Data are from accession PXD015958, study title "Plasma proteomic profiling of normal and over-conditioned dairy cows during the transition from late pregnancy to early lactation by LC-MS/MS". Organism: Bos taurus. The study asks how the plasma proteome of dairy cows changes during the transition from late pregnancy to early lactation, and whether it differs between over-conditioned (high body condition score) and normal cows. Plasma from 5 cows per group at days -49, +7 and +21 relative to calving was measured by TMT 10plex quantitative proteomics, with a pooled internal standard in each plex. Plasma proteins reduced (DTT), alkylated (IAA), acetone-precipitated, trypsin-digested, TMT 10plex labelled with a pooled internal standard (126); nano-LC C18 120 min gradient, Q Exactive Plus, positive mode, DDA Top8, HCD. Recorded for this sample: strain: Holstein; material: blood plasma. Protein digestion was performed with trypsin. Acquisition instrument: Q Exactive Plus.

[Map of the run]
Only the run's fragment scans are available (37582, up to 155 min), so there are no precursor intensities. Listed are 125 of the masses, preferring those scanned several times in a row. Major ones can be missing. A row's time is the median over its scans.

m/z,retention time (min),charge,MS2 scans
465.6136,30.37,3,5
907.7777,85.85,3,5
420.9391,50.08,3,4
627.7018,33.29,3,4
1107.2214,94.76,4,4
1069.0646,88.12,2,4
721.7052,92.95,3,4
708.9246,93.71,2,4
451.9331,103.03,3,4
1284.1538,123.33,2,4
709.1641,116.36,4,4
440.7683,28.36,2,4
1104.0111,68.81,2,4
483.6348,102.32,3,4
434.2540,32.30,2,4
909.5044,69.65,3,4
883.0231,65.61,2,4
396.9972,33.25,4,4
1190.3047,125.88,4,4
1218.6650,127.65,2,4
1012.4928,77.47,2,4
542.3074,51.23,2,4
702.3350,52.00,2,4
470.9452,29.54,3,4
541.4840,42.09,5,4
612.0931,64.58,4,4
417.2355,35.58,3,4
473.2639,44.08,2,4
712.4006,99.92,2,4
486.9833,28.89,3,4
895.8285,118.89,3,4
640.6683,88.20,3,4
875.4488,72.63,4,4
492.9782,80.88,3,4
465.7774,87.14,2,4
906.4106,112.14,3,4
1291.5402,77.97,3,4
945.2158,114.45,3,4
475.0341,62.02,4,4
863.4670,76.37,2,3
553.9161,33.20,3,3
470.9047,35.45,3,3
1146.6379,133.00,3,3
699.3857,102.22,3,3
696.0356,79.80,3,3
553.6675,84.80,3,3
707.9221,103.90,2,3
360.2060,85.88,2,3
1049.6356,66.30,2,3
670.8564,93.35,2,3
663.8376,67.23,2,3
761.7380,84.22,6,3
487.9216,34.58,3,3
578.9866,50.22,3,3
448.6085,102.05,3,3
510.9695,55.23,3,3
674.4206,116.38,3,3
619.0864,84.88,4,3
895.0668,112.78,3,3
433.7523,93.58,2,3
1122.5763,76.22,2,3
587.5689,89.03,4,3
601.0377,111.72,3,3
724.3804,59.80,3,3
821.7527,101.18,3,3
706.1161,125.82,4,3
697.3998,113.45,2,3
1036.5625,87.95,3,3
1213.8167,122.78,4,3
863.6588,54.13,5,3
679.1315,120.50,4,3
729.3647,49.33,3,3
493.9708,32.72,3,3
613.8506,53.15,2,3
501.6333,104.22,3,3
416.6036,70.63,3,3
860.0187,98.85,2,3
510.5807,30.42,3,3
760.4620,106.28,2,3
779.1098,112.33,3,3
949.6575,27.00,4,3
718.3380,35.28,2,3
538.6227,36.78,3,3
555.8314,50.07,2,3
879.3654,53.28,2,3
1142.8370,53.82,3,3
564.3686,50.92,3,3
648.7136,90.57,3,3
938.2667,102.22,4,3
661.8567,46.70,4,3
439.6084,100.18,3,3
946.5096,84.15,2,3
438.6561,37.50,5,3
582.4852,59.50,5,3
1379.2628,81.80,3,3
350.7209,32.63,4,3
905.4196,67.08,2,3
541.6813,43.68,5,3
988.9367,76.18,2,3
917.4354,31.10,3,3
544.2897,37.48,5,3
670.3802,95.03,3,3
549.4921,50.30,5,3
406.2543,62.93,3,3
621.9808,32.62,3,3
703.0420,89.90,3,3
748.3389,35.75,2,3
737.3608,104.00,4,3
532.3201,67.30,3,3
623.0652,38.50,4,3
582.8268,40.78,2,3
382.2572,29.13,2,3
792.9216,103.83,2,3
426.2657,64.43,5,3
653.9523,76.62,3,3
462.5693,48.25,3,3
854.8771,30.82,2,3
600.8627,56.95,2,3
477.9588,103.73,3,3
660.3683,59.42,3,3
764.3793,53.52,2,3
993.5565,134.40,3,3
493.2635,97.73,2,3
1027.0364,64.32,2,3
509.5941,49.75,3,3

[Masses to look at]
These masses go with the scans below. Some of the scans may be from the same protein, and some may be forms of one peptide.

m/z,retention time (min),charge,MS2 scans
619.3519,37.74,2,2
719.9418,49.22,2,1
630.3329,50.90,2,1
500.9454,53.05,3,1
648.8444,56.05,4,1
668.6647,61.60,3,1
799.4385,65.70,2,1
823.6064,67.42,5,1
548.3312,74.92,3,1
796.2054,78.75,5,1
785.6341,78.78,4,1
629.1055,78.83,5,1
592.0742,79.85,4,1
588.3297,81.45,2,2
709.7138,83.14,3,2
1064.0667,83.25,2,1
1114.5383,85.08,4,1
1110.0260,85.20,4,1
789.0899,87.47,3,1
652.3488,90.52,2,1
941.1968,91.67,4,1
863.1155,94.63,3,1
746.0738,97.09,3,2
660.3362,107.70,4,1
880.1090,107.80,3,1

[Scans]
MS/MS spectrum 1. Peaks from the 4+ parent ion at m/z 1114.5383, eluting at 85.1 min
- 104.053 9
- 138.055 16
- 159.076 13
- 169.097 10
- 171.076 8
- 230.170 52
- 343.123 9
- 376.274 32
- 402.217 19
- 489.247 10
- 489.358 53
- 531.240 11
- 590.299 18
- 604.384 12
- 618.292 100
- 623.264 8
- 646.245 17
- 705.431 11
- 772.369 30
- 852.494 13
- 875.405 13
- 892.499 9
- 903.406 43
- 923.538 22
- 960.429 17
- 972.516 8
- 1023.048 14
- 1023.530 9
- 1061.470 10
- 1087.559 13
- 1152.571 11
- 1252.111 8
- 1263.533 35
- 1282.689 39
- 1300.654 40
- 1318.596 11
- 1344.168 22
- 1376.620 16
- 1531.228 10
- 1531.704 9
Sequences that fit:
1. [TMT6plex]-GDSEPGMGTSDLGTSESP[Oxidation]AEEETC[Carbamidomethyl]SGK[TMT6plex]PFDAFTDLK[TMT6plex] picked at isotope +2: fairly confident, 90%
Fragment assignments: immonium M = 104.053; int. GT = 159.076; whole tag = 230.170; y1 = 376.274; b2 = 402.217; b3 = 489.247; y2 = 489.358; a4 = 590.299; y3 = 604.384; b4 = 618.292; y4 = 705.431; b6 = 772.369; y5 = 852.494; a7 = 875.405; y12 2+ = 892.499; b7 = 903.406; y6 = 923.538; b8 = 960.429; y13 2+ = 972.516; y14 2+ = 1023.048; b9 = 1061.470; y15 2+ = 1087.559; y18 2+ = 1252.111; b11 = 1263.533; y9 = 1282.689; b12 = 1376.620

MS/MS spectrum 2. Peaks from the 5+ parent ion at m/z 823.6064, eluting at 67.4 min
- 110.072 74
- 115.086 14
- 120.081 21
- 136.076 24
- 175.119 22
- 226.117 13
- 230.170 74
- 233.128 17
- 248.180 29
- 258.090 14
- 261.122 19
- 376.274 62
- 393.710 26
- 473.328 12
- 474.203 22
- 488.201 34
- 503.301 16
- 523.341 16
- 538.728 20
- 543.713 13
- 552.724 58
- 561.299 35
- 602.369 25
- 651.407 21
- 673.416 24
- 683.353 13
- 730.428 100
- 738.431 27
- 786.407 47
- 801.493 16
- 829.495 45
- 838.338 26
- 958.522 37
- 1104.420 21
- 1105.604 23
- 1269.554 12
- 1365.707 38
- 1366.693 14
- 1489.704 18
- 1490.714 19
Sequences that fit:
1. [TMT6plex]-ATTVAGVPC[Carbamidomethyl]QEWAAQEPHHHSIFTPETNPQSGLER picked at isotope +2: tentative, 55%
Fragment assignments: immonium H = 110.072; immonium F = 120.081; y1 = 175.119; whole tag = 230.170; y7 2+ = 393.710; b3 = 503.301; y5 = 561.299; b4 = 602.369; b5 = 673.416; b6 = 730.428; y7 = 786.407; b7 = 829.495

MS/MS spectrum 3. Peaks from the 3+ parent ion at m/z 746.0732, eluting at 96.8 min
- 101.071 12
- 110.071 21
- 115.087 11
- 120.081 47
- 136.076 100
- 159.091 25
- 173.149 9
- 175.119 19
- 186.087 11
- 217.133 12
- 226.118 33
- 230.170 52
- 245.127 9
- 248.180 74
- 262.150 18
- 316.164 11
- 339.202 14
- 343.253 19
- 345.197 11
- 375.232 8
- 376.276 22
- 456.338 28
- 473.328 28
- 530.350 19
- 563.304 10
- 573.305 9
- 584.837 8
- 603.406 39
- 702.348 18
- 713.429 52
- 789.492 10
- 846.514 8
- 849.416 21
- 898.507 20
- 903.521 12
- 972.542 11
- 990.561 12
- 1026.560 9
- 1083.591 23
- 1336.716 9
Sequences that fit:
1. [TMT6plex]-LLFWGGSYGGAGQPQLISR: confident, 99%
Fragment assignments: immonium Q = 101.071; immonium F = 120.081; immonium Y = 136.076; immonium W = 159.091; y1 = 175.119; int. GQ = 186.087; int. QP = 226.118; whole tag = 230.170; y2-NH3 = 245.127; y2 = 262.150; int. PQL = 339.202; b1 = 343.253; y3 = 375.232; b2 = 456.338; b3 = 603.406; y6 = 713.429; b4 = 789.492; b5 = 846.514; y8 = 898.507; b6 = 903.521; b7-H2O = 972.542; b7 = 990.561; y10 = 1026.560; y11 = 1083.591

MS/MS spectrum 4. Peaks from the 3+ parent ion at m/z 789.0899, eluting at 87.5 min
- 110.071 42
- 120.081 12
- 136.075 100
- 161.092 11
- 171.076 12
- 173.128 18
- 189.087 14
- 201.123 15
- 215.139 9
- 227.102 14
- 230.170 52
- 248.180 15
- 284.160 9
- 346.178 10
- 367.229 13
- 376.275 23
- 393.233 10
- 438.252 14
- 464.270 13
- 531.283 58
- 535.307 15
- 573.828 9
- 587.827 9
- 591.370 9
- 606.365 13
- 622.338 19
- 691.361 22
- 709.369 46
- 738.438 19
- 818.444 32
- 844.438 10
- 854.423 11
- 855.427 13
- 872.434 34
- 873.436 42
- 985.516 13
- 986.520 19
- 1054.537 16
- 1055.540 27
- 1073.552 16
Sequences that fit:
1. [TMT6plex]-FTGSQPFGRGVEHATAN[Deamidated]K[TMT6plex] picked at isotope +2: doubtful, 20%
2. [TMT6plex]-FTGSQ[Deamidated]PFGRGVEHATANK[TMT6plex] picked at isotope +2: doubtful, 10%
Fragment assignments, assuming the first: immonium H = 110.071; immonium F = 120.081; whole tag = 230.170; y1 = 376.275; b3 = 535.307; b4 = 622.338; y17-NH3 2+ = 985.516

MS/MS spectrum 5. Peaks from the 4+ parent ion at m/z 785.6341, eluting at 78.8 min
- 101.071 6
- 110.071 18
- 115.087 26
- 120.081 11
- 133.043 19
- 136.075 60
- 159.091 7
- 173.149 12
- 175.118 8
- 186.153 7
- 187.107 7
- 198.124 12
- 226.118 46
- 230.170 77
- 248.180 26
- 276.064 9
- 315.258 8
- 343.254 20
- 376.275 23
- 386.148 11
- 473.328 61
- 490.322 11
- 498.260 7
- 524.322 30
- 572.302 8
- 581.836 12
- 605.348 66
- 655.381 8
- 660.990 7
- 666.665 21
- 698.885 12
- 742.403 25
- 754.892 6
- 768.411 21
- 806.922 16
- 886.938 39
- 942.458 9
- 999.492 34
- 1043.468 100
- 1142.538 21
Sequences that fit:
1. [TMT6plex]-LFDYC[Carbamidomethyl]DVPQC[Carbamidomethyl]ESSFDC[Carbamidomethyl]GK[TMT6plex]PK[TMT6plex]: confident, 99%
Fragment assignments: immonium Q = 101.071; immonium F = 120.081; immonium C(cam) = 133.043; immonium Y = 136.075; int. PQ-CO = 198.124; int. PQ = 226.118; whole tag = 230.170; int. C[Carbamidomethyl]D = 276.064; a1 = 315.258; b1 = 343.254; y1 = 376.275; int. PQC[Carbamidomethyl] = 386.148; y2 = 473.328; b2 = 490.322; y5 2+ = 524.322; y6 2+ = 581.836; b3 = 605.348; y13 3+ = 666.665; y8 2+ = 698.885; y9 2+ = 742.403; b4 = 768.411; y10 2+ = 806.922; y11 2+ = 886.938; y12-NH3 2+ = 942.458; y13 2+ = 999.492; b6 = 1043.468; b7 = 1142.538

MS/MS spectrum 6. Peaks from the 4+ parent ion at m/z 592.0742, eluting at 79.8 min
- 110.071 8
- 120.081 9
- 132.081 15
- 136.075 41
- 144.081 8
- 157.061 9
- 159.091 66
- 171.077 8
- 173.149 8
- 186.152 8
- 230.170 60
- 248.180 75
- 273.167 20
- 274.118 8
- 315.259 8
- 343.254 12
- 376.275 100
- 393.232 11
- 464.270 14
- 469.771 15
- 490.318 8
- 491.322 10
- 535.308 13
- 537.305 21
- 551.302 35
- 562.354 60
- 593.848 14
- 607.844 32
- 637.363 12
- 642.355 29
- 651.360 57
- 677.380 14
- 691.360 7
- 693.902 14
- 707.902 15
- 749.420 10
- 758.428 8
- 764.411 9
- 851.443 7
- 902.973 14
Sequences that fit:
1. [TMT6plex]-FTGSQPFGRGVEHATANK[TMT6plex] picked at isotope +3: tentative, 45%
Fragment assignments: immonium H = 110.071; immonium F = 120.081; whole tag = 230.170; y1 = 376.275; y2 = 490.318; b3 = 535.308; y12-H2O 2+ = 749.420; y12 2+ = 758.428

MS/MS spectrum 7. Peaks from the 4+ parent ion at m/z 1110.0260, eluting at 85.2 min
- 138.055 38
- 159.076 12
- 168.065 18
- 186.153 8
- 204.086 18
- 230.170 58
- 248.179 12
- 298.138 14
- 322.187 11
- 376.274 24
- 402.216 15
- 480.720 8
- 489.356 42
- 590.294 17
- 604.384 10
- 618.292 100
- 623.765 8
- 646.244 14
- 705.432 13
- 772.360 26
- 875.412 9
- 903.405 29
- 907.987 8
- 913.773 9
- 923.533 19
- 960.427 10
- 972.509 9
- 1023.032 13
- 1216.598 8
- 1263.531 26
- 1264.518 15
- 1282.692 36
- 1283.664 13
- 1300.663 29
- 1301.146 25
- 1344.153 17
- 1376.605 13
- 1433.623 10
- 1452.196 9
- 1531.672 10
Sequences that fit:
1. [TMT6plex]-GDSEPGMGTSDLGTSESPAEEETC[Carbamidomethyl]SGK[TMT6plex]PFDAFTDLK[TMT6plex]: confident, 99%
Fragment assignments: int. GT = 159.076; whole tag = 230.170; int. PAE = 298.138; y1 = 376.274; b2 = 402.216; y2 = 489.356; a4 = 590.294; y3 = 604.384; b4 = 618.292; y4 = 705.432; b6 = 772.360; a7 = 875.412; b7 = 903.405; y6 = 923.533; b8 = 960.427; y13 2+ = 972.509; y14 2+ = 1023.032; y17 2+ = 1216.598; b11 = 1263.531; y9 = 1282.692; y19 2+ = 1300.663; y20 2+ = 1344.153; b12 = 1376.605; b13 = 1433.623; y22 2+ = 1452.196

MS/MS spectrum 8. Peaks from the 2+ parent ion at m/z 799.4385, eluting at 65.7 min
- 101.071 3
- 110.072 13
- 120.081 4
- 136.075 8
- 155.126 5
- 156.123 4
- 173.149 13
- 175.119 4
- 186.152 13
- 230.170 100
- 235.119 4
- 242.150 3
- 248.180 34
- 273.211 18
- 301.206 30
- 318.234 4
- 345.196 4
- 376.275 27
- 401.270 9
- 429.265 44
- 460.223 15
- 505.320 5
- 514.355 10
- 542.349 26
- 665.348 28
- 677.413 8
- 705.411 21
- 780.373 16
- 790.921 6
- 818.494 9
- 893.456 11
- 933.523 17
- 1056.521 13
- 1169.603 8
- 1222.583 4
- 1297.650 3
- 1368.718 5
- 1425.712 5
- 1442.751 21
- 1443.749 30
Sequences that fit:
1. [TMT6plex]-AQLYIDC[Carbamidomethyl]EK[TMT6plex]: confident, 99%
Fragment assignments: immonium Q = 101.071; immonium Y = 136.075; whole tag = 230.170; int. QL = 242.150; a1 = 273.211; b1 = 301.206; y1 = 376.275; a2 = 401.270; b2 = 429.265; y2 = 505.320; a3 = 514.355; b3 = 542.349; y3 = 665.348; a4 = 677.413; b4 = 705.411; y4 = 780.373; parent-NH3 2+ = 790.921; b5 = 818.494; y5 = 893.456; b6 = 933.523; y6 = 1056.521; y7 = 1169.603; b8 = 1222.583

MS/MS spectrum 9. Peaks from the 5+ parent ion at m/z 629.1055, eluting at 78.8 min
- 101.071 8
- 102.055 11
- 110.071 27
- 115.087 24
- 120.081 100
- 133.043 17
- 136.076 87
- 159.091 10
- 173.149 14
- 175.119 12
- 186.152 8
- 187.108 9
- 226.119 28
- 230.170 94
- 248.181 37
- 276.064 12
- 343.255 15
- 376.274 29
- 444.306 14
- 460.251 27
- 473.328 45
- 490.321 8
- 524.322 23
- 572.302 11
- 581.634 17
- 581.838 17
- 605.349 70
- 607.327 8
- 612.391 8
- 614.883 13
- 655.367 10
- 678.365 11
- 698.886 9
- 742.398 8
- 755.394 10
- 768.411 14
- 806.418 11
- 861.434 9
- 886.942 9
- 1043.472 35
Sequences that fit:
1. [TMT6plex]-LFDYC[Carbamidomethyl]DVPQ[Deamidated]C[Carbamidomethyl]ESSFDC[Carbamidomethyl]GK[TMT6plex]PK[TMT6plex] picked at isotope +1: leaning, 65%
2. [TMT6plex]-LFDYC[Carbamidomethyl]DVPQC[Carbamidomethyl]ESSFDC[Carbamidomethyl]GK[TMT6plex]PK[TMT6plex] picked at isotope +2: doubtful, 25%
Fragment assignments, assuming the first: immonium E = 102.055; immonium F = 120.081; immonium C(cam) = 133.043; immonium Y = 136.076; whole tag = 230.170; int. C[Carbamidomethyl]D = 276.064; b1 = 343.255; y1 = 376.274; y4 2+ = 444.306; y2 = 473.328; b2 = 490.321; y5 2+ = 524.322; y6 2+ = 581.838; b3 = 605.349; y7 2+ = 655.367; y8 2+ = 698.886; y9 2+ = 742.398; b4 = 768.411; y11 2+ = 886.942; b6 = 1043.472

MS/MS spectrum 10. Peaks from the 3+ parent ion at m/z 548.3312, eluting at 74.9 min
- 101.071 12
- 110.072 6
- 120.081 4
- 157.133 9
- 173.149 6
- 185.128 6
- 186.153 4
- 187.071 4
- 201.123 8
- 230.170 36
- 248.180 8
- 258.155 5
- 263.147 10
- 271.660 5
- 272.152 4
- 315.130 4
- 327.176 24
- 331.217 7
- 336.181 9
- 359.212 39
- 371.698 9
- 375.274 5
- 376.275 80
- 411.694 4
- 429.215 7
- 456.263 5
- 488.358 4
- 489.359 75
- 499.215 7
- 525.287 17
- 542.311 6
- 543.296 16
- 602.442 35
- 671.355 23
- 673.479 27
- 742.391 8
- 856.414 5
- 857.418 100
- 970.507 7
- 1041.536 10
Sequences that fit:
1. [TMT6plex]-EPSQADIALLK[TMT6plex]: confident, 99%
Fragment assignments: immonium Q = 101.071; int. IA-CO = 157.133; int. IA = 185.128; int. AD = 187.071; whole tag = 230.170; int. QAD = 315.130; a1 = 331.217; b1 = 359.212; y1 = 376.275; b2 = 456.263; y2 = 489.359; int. PSQAD = 499.215; b3-H2O = 525.287; b3 = 543.296; y3 = 602.442; b4 = 671.355; y4 = 673.479; b5 = 742.391; b6 = 857.418; b7 = 970.507; b8 = 1041.536

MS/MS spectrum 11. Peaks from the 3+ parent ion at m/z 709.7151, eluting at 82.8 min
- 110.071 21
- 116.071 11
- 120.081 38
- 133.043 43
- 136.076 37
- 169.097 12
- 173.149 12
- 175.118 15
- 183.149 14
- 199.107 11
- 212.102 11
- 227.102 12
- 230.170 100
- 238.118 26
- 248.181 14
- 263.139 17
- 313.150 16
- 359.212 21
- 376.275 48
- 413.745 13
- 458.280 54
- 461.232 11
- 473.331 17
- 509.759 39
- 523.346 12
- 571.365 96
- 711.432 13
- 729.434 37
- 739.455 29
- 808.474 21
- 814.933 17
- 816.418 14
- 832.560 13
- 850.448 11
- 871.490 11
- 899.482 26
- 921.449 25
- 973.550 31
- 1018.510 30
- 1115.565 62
Sequences that fit:
1. [TMT6plex]-EVIPAC[Carbamidomethyl]LPPPNYMVAAR: confident, 99%
Fragment assignments: immonium C(cam) = 133.043; immonium Y = 136.076; int. PA = 169.097; y1 = 175.118; int. PN = 212.102; whole tag = 230.170; b1 = 359.212; b2 = 458.280; y8 2+ = 461.232; y9 2+ = 509.759; b3 = 571.365; b5 = 739.455; a6 = 871.490; b6 = 899.482; y9 = 1018.510; y10 = 1115.565

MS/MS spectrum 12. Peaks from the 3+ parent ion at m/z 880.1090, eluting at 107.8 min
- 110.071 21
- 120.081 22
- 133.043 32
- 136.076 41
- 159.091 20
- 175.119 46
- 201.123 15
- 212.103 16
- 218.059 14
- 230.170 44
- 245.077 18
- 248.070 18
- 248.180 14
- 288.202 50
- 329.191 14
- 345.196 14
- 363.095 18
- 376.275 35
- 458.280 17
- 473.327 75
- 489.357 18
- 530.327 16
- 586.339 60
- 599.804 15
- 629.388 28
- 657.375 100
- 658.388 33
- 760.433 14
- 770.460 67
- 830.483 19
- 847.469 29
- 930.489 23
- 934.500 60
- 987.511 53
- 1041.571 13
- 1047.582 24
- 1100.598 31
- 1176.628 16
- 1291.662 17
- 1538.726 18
Sequences that fit:
1. [TMT6plex]-DLQAIC[Carbamidomethyl]GISC[Carbamidomethyl]DELSSMVLELR: confident, 99%
Fragment assignments: immonium C(cam) = 133.043; y1 = 175.119; int. IS = 201.123; int. C[Carbamidomethyl]G = 218.059; whole tag = 230.170; int. DE = 245.077; int. SC[Carbamidomethyl] = 248.070; y2 = 288.202; b1 = 345.196; int. SC[Carbamidomethyl]D = 363.095; b2 = 458.280; y4 = 530.327; b3 = 586.339; b4 = 657.375; y6 = 760.433; b5 = 770.460; y7 = 847.469; b6 = 930.489; y8 = 934.500; b7 = 987.511; y9 = 1047.582; b8 = 1100.598; y10 = 1176.628; y11 = 1291.662; y13 = 1538.726

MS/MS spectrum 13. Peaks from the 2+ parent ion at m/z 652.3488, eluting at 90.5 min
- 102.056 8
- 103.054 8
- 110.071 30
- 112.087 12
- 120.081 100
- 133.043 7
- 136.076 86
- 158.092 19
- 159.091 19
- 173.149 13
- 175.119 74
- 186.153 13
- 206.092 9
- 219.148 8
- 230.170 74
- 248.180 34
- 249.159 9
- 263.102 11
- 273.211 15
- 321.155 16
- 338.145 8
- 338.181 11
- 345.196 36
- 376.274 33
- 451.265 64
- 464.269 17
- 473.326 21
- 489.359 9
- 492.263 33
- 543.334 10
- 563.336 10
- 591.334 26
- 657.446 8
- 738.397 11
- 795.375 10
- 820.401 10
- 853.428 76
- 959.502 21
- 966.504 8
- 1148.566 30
Sequences that fit:
1. [TMT6plex]-DFVFDLYR: confident, 98%
Fragment assignments: immonium R-NH3 = 112.087; immonium F = 120.081; immonium Y = 136.076; y1-NH3 = 158.092; y1 = 175.119; whole tag = 230.170; int. FD = 263.102; y2-NH3 = 321.155; y2 = 338.181; b1 = 345.196; y3 = 451.265; a2 = 464.269; b2 = 492.263; a3 = 563.336; b3 = 591.334; b4 = 738.397; b5 = 853.428; y7 = 959.502; b6 = 966.504

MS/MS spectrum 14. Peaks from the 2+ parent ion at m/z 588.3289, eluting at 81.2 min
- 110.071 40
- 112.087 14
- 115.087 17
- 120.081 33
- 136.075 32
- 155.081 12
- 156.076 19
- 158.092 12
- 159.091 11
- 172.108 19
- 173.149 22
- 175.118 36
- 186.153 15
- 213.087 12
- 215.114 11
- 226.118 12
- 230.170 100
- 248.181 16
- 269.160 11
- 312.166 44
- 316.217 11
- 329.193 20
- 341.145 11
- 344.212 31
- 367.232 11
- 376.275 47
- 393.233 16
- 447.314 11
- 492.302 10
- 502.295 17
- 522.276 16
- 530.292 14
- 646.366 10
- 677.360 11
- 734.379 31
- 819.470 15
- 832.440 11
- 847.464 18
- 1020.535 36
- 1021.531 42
Sequences that fit:
1. [TMT6plex]-NWFGLPGR: confident, 99%
Fragment assignments: immonium R-NH3 = 112.087; immonium F = 120.081; y1-NH3 = 158.092; immonium W = 159.091; y1 = 175.118; y2-NH3 = 215.114; whole tag = 230.170; y3-NH3 = 312.166; a1 = 316.217; y3 = 329.193; b1 = 344.212; a2 = 502.295; b2 = 530.292; y6 = 646.366; b3 = 677.360; b4 = 734.379; a5 = 819.470; y7 = 832.440; b5 = 847.464

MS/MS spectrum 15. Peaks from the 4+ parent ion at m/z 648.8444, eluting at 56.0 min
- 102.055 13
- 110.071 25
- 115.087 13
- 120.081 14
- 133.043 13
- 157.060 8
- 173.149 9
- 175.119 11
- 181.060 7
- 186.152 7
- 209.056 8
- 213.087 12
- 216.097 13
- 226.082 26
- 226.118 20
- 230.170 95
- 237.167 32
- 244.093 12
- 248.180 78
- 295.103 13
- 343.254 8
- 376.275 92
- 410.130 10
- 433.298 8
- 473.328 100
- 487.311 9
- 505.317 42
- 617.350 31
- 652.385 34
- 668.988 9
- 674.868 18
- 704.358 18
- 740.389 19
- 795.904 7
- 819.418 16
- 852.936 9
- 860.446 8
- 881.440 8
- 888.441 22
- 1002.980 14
Sequences that fit:
1. [TMT6plex]-LC[Carbamidomethyl]NSPSPQMN[Deamidated]GK[TMT6plex]PC[Carbamidomethyl]EGK[TMT6plex]: fairly confident, 85%
Fragment assignments: immonium E = 102.055; immonium C(cam) = 133.043; whole tag = 230.170; b1 = 343.254; y1 = 376.275; y2 = 433.298; y7 2+ = 617.350; y8 2+ = 674.868; b4 = 704.358; y9 2+ = 740.389; y10-NH3 2+ = 795.904; y5 = 819.418; y11 2+ = 852.936; a6 = 860.446; b6 = 888.441

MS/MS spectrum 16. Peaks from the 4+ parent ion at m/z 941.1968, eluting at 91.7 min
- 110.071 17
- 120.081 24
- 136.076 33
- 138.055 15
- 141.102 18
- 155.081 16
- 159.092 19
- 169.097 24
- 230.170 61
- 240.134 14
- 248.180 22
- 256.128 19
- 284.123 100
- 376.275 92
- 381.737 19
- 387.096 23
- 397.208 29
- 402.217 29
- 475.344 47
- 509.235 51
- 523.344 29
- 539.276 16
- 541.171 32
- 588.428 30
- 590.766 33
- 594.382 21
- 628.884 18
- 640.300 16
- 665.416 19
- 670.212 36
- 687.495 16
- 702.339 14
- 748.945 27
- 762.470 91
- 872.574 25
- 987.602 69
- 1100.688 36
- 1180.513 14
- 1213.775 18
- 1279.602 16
Sequences that fit:
1. [TMT6plex]-GN[Deamidated]HYWEYVFQQQPSQEDC[Carbamidomethyl]EGSSLPAAFK[TMT6plex]: fairly confident, 90%
Fragment assignments: immonium H = 110.071; immonium F = 120.081; immonium Y = 136.076; int. PA-CO = 141.102; immonium W = 159.092; int. PA = 169.097; whole tag = 230.170; int. PAA = 240.134; y1 = 376.275; y5 2+ = 381.737; b2 = 402.217; b6 2+ = 509.235; y2 = 523.344; b3 = 539.276; b7 2+ = 590.766; y3 = 594.382; b8 2+ = 640.300; y4 = 665.416; b4 = 702.339; y5 = 762.470; b7 = 1180.513; b8 = 1279.602

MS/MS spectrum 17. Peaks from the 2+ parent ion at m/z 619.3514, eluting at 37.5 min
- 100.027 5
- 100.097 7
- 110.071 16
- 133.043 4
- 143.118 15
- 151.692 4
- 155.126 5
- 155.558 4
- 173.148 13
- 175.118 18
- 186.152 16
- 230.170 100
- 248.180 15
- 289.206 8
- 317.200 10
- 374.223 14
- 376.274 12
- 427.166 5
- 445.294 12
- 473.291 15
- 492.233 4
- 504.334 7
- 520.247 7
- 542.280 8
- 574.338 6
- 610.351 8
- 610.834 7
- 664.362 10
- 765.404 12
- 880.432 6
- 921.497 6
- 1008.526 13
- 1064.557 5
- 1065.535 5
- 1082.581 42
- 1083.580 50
Sequences that fit:
1. [TMT6plex]-SGVTC[Carbamidomethyl]QK[TMT6plex]: confident, 99%
Fragment assignments: immonium C(cam) = 133.043; whole tag = 230.170; a1 = 289.206; b1 = 317.200; b2 = 374.223; y1 = 376.274; a3 = 445.294; b3 = 473.291; y2 = 504.334; b4 = 574.338; parent-H2O 2+ = 610.351; parent-NH3 2+ = 610.834; y3 = 664.362; y4 = 765.404; y6 = 921.497

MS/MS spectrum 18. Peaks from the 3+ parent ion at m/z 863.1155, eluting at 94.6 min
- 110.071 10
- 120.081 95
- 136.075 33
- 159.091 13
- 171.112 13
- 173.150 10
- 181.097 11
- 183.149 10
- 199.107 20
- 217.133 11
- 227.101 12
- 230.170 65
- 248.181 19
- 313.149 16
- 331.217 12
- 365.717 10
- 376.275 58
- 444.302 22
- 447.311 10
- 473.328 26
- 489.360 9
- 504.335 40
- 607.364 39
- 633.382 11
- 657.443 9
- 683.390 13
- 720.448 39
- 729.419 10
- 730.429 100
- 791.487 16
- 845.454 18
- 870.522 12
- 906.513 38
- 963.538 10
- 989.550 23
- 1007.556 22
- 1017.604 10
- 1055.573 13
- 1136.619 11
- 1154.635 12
Sequences that fit:
1. [TMT6plex]-TLYLADTFPTNFEDPEGAK[TMT6plex]: confident, 99%
Fragment assignments: immonium F = 120.081; immonium Y = 136.075; int. PT-CO = 171.112; int. PT-H2O = 181.097; int. PT = 199.107; int. PE = 227.101; whole tag = 230.170; int. PTN = 313.149; b1 = 331.217; y5 2+ = 365.717; y1 = 376.275; b2 = 444.302; y2 = 447.311; y3 = 504.335; b3 = 607.364; y4 = 633.382; b4 = 720.448; y5 = 730.429; b5 = 791.487; y6 = 845.454; b6 = 906.513; b7-H2O = 989.550; b7 = 1007.556; b8-H2O = 1136.619; b8 = 1154.635

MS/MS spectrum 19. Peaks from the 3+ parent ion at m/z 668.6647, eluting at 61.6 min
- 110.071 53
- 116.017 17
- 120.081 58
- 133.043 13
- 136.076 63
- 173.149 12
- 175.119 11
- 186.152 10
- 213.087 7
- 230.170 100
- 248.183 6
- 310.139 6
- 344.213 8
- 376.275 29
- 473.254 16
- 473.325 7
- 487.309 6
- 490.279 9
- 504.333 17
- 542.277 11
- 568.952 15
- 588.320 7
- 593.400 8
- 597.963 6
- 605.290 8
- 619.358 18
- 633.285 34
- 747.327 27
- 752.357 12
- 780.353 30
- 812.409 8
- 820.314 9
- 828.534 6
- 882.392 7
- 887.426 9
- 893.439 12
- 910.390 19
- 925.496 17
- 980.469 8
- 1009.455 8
Sequences that fit:
1. [TMT6plex]-DNC[Carbamidomethyl]QYVYNVDQK[TMT6plex]: fairly confident, 90%
Fragment assignments: immonium C(cam) = 133.043; immonium Y = 136.076; whole tag = 230.170; y1 = 376.275; y2-NH3 = 487.309; y2 = 504.333; y3 = 619.358; b4 = 747.327; a5 = 882.392; b5 = 910.390; b6 = 1009.455

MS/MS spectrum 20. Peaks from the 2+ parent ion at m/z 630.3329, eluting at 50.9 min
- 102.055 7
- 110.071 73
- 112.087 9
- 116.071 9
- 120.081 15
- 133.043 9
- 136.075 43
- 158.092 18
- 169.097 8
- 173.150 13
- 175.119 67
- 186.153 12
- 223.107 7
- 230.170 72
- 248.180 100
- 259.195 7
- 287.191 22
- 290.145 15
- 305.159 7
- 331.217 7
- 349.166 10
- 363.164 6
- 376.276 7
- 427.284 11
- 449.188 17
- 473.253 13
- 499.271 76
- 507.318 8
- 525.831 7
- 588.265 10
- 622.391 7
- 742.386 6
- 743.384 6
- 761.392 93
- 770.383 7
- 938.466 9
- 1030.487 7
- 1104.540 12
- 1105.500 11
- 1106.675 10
Sequences that fit:
1. [TMT6plex]-GPDPSSPAFR: confident, 99%
Fragment assignments: immonium R-NH3 = 112.087; immonium F = 120.081; y1-NH3 = 158.092; y1 = 175.119; whole tag = 230.170; a1 = 259.195; b1 = 287.191; y2-NH3 = 305.159; y4-NH3 = 473.253; b3 = 499.271; y7-H2O = 743.384; y7 = 761.392; b6 = 770.383

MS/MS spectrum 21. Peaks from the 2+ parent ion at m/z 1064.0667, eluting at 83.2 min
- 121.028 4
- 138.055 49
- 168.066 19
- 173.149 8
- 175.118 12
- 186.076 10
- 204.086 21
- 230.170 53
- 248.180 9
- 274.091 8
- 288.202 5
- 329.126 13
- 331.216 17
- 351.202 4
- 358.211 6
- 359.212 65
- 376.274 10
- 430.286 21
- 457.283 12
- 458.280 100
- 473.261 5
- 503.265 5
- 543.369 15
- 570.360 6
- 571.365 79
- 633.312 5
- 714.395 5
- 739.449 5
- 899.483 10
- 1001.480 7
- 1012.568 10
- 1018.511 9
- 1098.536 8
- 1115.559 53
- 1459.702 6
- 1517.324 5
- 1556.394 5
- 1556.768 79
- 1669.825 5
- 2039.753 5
The same neutral mass as scan 11, at another charge and at about the same time. Recurring here: scan 11's b1, b2, b3, b5, b6, y1, y9 and y10.
Sequences that fit:
1. [TMT6plex]-EVIPAC[Carbamidomethyl]LPPPNYMVAAR: confident, 99%
Fragment assignments: y1 = 175.118; whole tag = 230.170; int. PAC[Carbamidomethyl] = 329.126; a1 = 331.216; b1 = 359.212; a2 = 430.286; b2 = 458.280; a3 = 543.369; b3 = 571.365; b5 = 739.449; b6 = 899.483; y9-NH3 = 1001.480; b7 = 1012.568; y9 = 1018.511; y10-NH3 = 1098.536; y10 = 1115.559; y13 = 1459.702; y14 = 1556.768

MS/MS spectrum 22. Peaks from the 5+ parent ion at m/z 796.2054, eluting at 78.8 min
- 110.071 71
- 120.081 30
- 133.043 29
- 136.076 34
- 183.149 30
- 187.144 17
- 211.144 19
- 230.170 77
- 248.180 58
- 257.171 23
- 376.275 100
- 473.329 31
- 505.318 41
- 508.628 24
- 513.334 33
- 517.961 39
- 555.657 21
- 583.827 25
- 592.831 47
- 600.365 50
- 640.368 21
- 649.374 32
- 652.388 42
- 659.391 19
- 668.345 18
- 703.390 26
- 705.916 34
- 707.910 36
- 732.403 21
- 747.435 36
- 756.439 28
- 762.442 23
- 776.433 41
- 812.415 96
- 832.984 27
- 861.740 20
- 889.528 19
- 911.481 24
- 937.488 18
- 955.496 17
Sequences that fit:
1. [TMT6plex]-VK[TMT6plex]PTELC[Carbamidomethyl]AGHLIGGTDSC[Carbamidomethyl]QGDSGGPLVC[Carbamidomethyl]FEK[TMT6plex]: fairly confident, 90%
Fragment assignments: immonium H = 110.071; immonium F = 120.081; immonium C(cam) = 133.043; int. PL-CO = 183.149; int. PL = 211.144; whole tag = 230.170; y1 = 376.275; y2 = 505.318; b10 3+ = 517.961; b11 3+ = 555.657; y3 = 652.388; b16 3+ = 703.390; b9 2+ = 707.910; b17 3+ = 732.403; b10 2+ = 776.433; y4 = 812.415; b11 2+ = 832.984; b12 2+ = 889.528; y5 = 911.481

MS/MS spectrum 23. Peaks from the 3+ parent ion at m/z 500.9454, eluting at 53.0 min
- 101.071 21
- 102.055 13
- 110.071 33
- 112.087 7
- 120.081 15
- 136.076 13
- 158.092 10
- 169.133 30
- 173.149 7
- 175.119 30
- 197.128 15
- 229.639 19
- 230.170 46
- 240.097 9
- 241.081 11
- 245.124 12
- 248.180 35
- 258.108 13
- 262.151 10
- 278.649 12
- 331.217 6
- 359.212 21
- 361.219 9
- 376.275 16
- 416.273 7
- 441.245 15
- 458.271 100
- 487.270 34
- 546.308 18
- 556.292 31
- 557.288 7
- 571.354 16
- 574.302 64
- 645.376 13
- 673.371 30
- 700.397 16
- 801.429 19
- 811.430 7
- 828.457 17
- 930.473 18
Sequences that fit:
1. [TMT6plex]-EQSVQEIPVSR: confident, 99%
Fragment assignments: immonium Q = 101.071; immonium E = 102.055; immonium R-NH3 = 112.087; y1-NH3 = 158.092; int. PV-CO = 169.133; y1 = 175.119; int. PV = 197.128; y4 2+ = 229.639; whole tag = 230.170; int. QE-H2O = 240.097; y2-NH3 = 245.124; int. QE = 258.108; y2 = 262.151; a1 = 331.217; b1 = 359.212; y3 = 361.219; y4-NH3 = 441.245; y4 = 458.271; b2 = 487.270; a3 = 546.308; b3-H2O = 556.292; y5 = 571.354; b3 = 574.302; a4 = 645.376; b4 = 673.371; y6 = 700.397; b5 = 801.429; y7-NH3 = 811.430; y7 = 828.457; b6 = 930.473

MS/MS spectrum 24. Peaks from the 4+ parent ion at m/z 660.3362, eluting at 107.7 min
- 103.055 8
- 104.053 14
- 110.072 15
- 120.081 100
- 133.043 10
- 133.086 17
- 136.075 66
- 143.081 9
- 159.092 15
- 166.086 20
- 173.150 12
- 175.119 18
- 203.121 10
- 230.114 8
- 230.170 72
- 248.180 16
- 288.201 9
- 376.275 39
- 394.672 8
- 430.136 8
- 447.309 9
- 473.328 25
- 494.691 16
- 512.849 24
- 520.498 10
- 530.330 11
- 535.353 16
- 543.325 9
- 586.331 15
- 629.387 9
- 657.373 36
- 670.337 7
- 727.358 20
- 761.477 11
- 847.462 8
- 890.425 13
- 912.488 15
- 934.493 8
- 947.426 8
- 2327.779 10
The same neutral mass as scan 12, at another charge and at about the same time. Recurring here: that scan's b3, b4, y1, y2, y4, y7 and y8.
Sequences that fit:
1. [TMT6plex]-DLQAIC[Carbamidomethyl]GISC[Carbamidomethyl]DELSSMVLELR: fairly confident, 90%
Fragment assignments: immonium M = 104.053; immonium C(cam) = 133.043; y1 = 175.119; whole tag = 230.170; y2 = 288.201; y4 = 530.330; b3 = 586.331; y5 = 629.387; b4 = 657.373; y7 = 847.462; b6-H2O = 912.488; y8 = 934.493

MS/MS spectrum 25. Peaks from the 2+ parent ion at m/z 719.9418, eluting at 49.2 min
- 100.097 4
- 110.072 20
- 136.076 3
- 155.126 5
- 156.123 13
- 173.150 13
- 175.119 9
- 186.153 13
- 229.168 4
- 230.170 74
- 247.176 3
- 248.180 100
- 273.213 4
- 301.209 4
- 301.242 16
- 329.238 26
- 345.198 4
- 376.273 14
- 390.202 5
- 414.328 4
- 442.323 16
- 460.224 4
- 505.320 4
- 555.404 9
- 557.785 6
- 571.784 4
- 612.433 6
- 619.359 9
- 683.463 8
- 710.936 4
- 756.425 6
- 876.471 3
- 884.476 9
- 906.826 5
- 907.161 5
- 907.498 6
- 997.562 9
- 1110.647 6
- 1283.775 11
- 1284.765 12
Sequences that fit:
1. [TMT6plex]-VILGAHNEK[TMT6plex]: confident, 99%
Fragment assignments: immonium H = 110.072; whole tag = 230.170; a1 = 301.242; b1 = 329.238; y1 = 376.273; a2 = 414.328; b2 = 442.323; y2 = 505.320; b3 = 555.404; b4 = 612.433; y3 = 619.359; b5 = 683.463; parent-H2O 2+ = 710.936; y4 = 756.425; y6 = 884.476; y7 = 997.562; y8 = 1110.647

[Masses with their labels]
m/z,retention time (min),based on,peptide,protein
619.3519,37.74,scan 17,[TMT6plex]-SGVTC[Carbamidomethyl]QK[TMT6plex],PLG
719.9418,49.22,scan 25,[TMT6plex]-VILGAHNEK[TMT6plex],PLG
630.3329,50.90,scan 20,[TMT6plex]-GPDPSSPAFR,THBS1
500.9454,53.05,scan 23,[TMT6plex]-EQSVQEIPVSR,PLG
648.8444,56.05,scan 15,[TMT6plex]-LC[Carbamidomethyl]NSPSPQMN[Deamidated]GK[TMT6plex]PC[Carbamidomethyl]EGK[TMT6plex],THBS1
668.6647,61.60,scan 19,[TMT6plex]-DNC[Carbamidomethyl]QYVYNVDQK[TMT6plex],THBS1
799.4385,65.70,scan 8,[TMT6plex]-AQLYIDC[Carbamidomethyl]EK[TMT6plex],THBS1
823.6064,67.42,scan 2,[TMT6plex]-ATTVAGVPC[Carbamidomethyl]QEWAAQEPHHHSIFTPETNPQSGLER picked at isotope +2 (uncertain),"a variant or close relative of PLG, if the peptide is right"
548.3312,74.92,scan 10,[TMT6plex]-EPSQADIALLK[TMT6plex],PLG
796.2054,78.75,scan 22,[TMT6plex]-VK[TMT6plex]PTELC[Carbamidomethyl]AGHLIGGTDSC[Carbamidomethyl]QGDSGGPLVC[Carbamidomethyl]FEK[TMT6plex],PLG
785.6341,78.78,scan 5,[TMT6plex]-LFDYC[Carbamidomethyl]DVPQC[Carbamidomethyl]ESSFDC[Carbamidomethyl]GK[TMT6plex]PK[TMT6plex],a variant or close relative of PLG
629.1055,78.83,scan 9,[TMT6plex]-LFDYC[Carbamidomethyl]DVPQ[Deamidated]C[Carbamidomethyl]ESSFDC[Carbamidomethyl]GK[TMT6plex]PK[TMT6plex] picked at isotope +1 (uncertain),a variant or close relative of PLG
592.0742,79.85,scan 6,[TMT6plex]-FTGSQPFGRGVEHATANK[TMT6plex] picked at isotope +3 (only a guess),"THBS1, if the peptide is right"
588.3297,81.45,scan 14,[TMT6plex]-NWFGLPGR,VTN
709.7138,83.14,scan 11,[TMT6plex]-EVIPAC[Carbamidomethyl]LPPPNYMVAAR,PLG
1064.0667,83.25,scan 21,[TMT6plex]-EVIPAC[Carbamidomethyl]LPPPNYMVAAR,PLG
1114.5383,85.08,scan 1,[TMT6plex]-GDSEPGMGTSDLGTSESP[Oxidation]AEEETC[Carbamidomethyl]SGK[TMT6plex]PFDAFTDLK[TMT6plex] picked at isotope +2,VTN
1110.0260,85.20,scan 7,[TMT6plex]-GDSEPGMGTSDLGTSESPAEEETC[Carbamidomethyl]SGK[TMT6plex]PFDAFTDLK[TMT6plex],VTN
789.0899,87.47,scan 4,[TMT6plex]-FTGSQPFGRGVEHATAN[Deamidated]K[TMT6plex] picked at isotope +2 (only a guess),"THBS1, if the peptide is right"
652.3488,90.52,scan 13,[TMT6plex]-DFVFDLYR,SERPINA5 (or a close relative)
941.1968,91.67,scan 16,[TMT6plex]-GN[Deamidated]HYWEYVFQQQPSQEDC[Carbamidomethyl]EGSSLPAAFK[TMT6plex],VTN
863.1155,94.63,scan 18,[TMT6plex]-TLYLADTFPTNFEDPEGAK[TMT6plex],SERPINA5
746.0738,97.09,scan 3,[TMT6plex]-LLFWGGSYGGAGQPQLISR,VTN
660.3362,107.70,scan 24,[TMT6plex]-DLQAIC[Carbamidomethyl]GISC[Carbamidomethyl]DELSSMVLELR,THBS1
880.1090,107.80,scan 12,[TMT6plex]-DLQAIC[Carbamidomethyl]GISC[Carbamidomethyl]DELSSMVLELR,THBS1

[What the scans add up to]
- Scans 1, 3, 7, 14 and 16: 4 peptides of Vitronectin (VTN, Q3ZBS7). These scans cover residues 129-164, 272-299 and 315-341 of its 476 residues.
- Scans 5, 9, 10, 11, 17, 21, 22, 23 and 25: 7 peptides of Plasminogen (PLG, P06868) or of its close relatives. Scan 2 may belong here too.
- Scans 8, 12, 15, 19, 20 and 24: 5 peptides of Thrombospondin-1 (THBS1, Q28178). These scans cover residues 51-60, 165-173, 265-285, 461-477 and 811-822 of its 1170 residues. Scans 4 and 6 may belong here too.
- Scans 13 and 18: 2 peptides of Plasma serine protease inhibitor (SERPINA5, Q9N2I2). These scans cover residues 43-50 and 147-165 of its 404 residues. 1 of the peptides could also come from a close relative.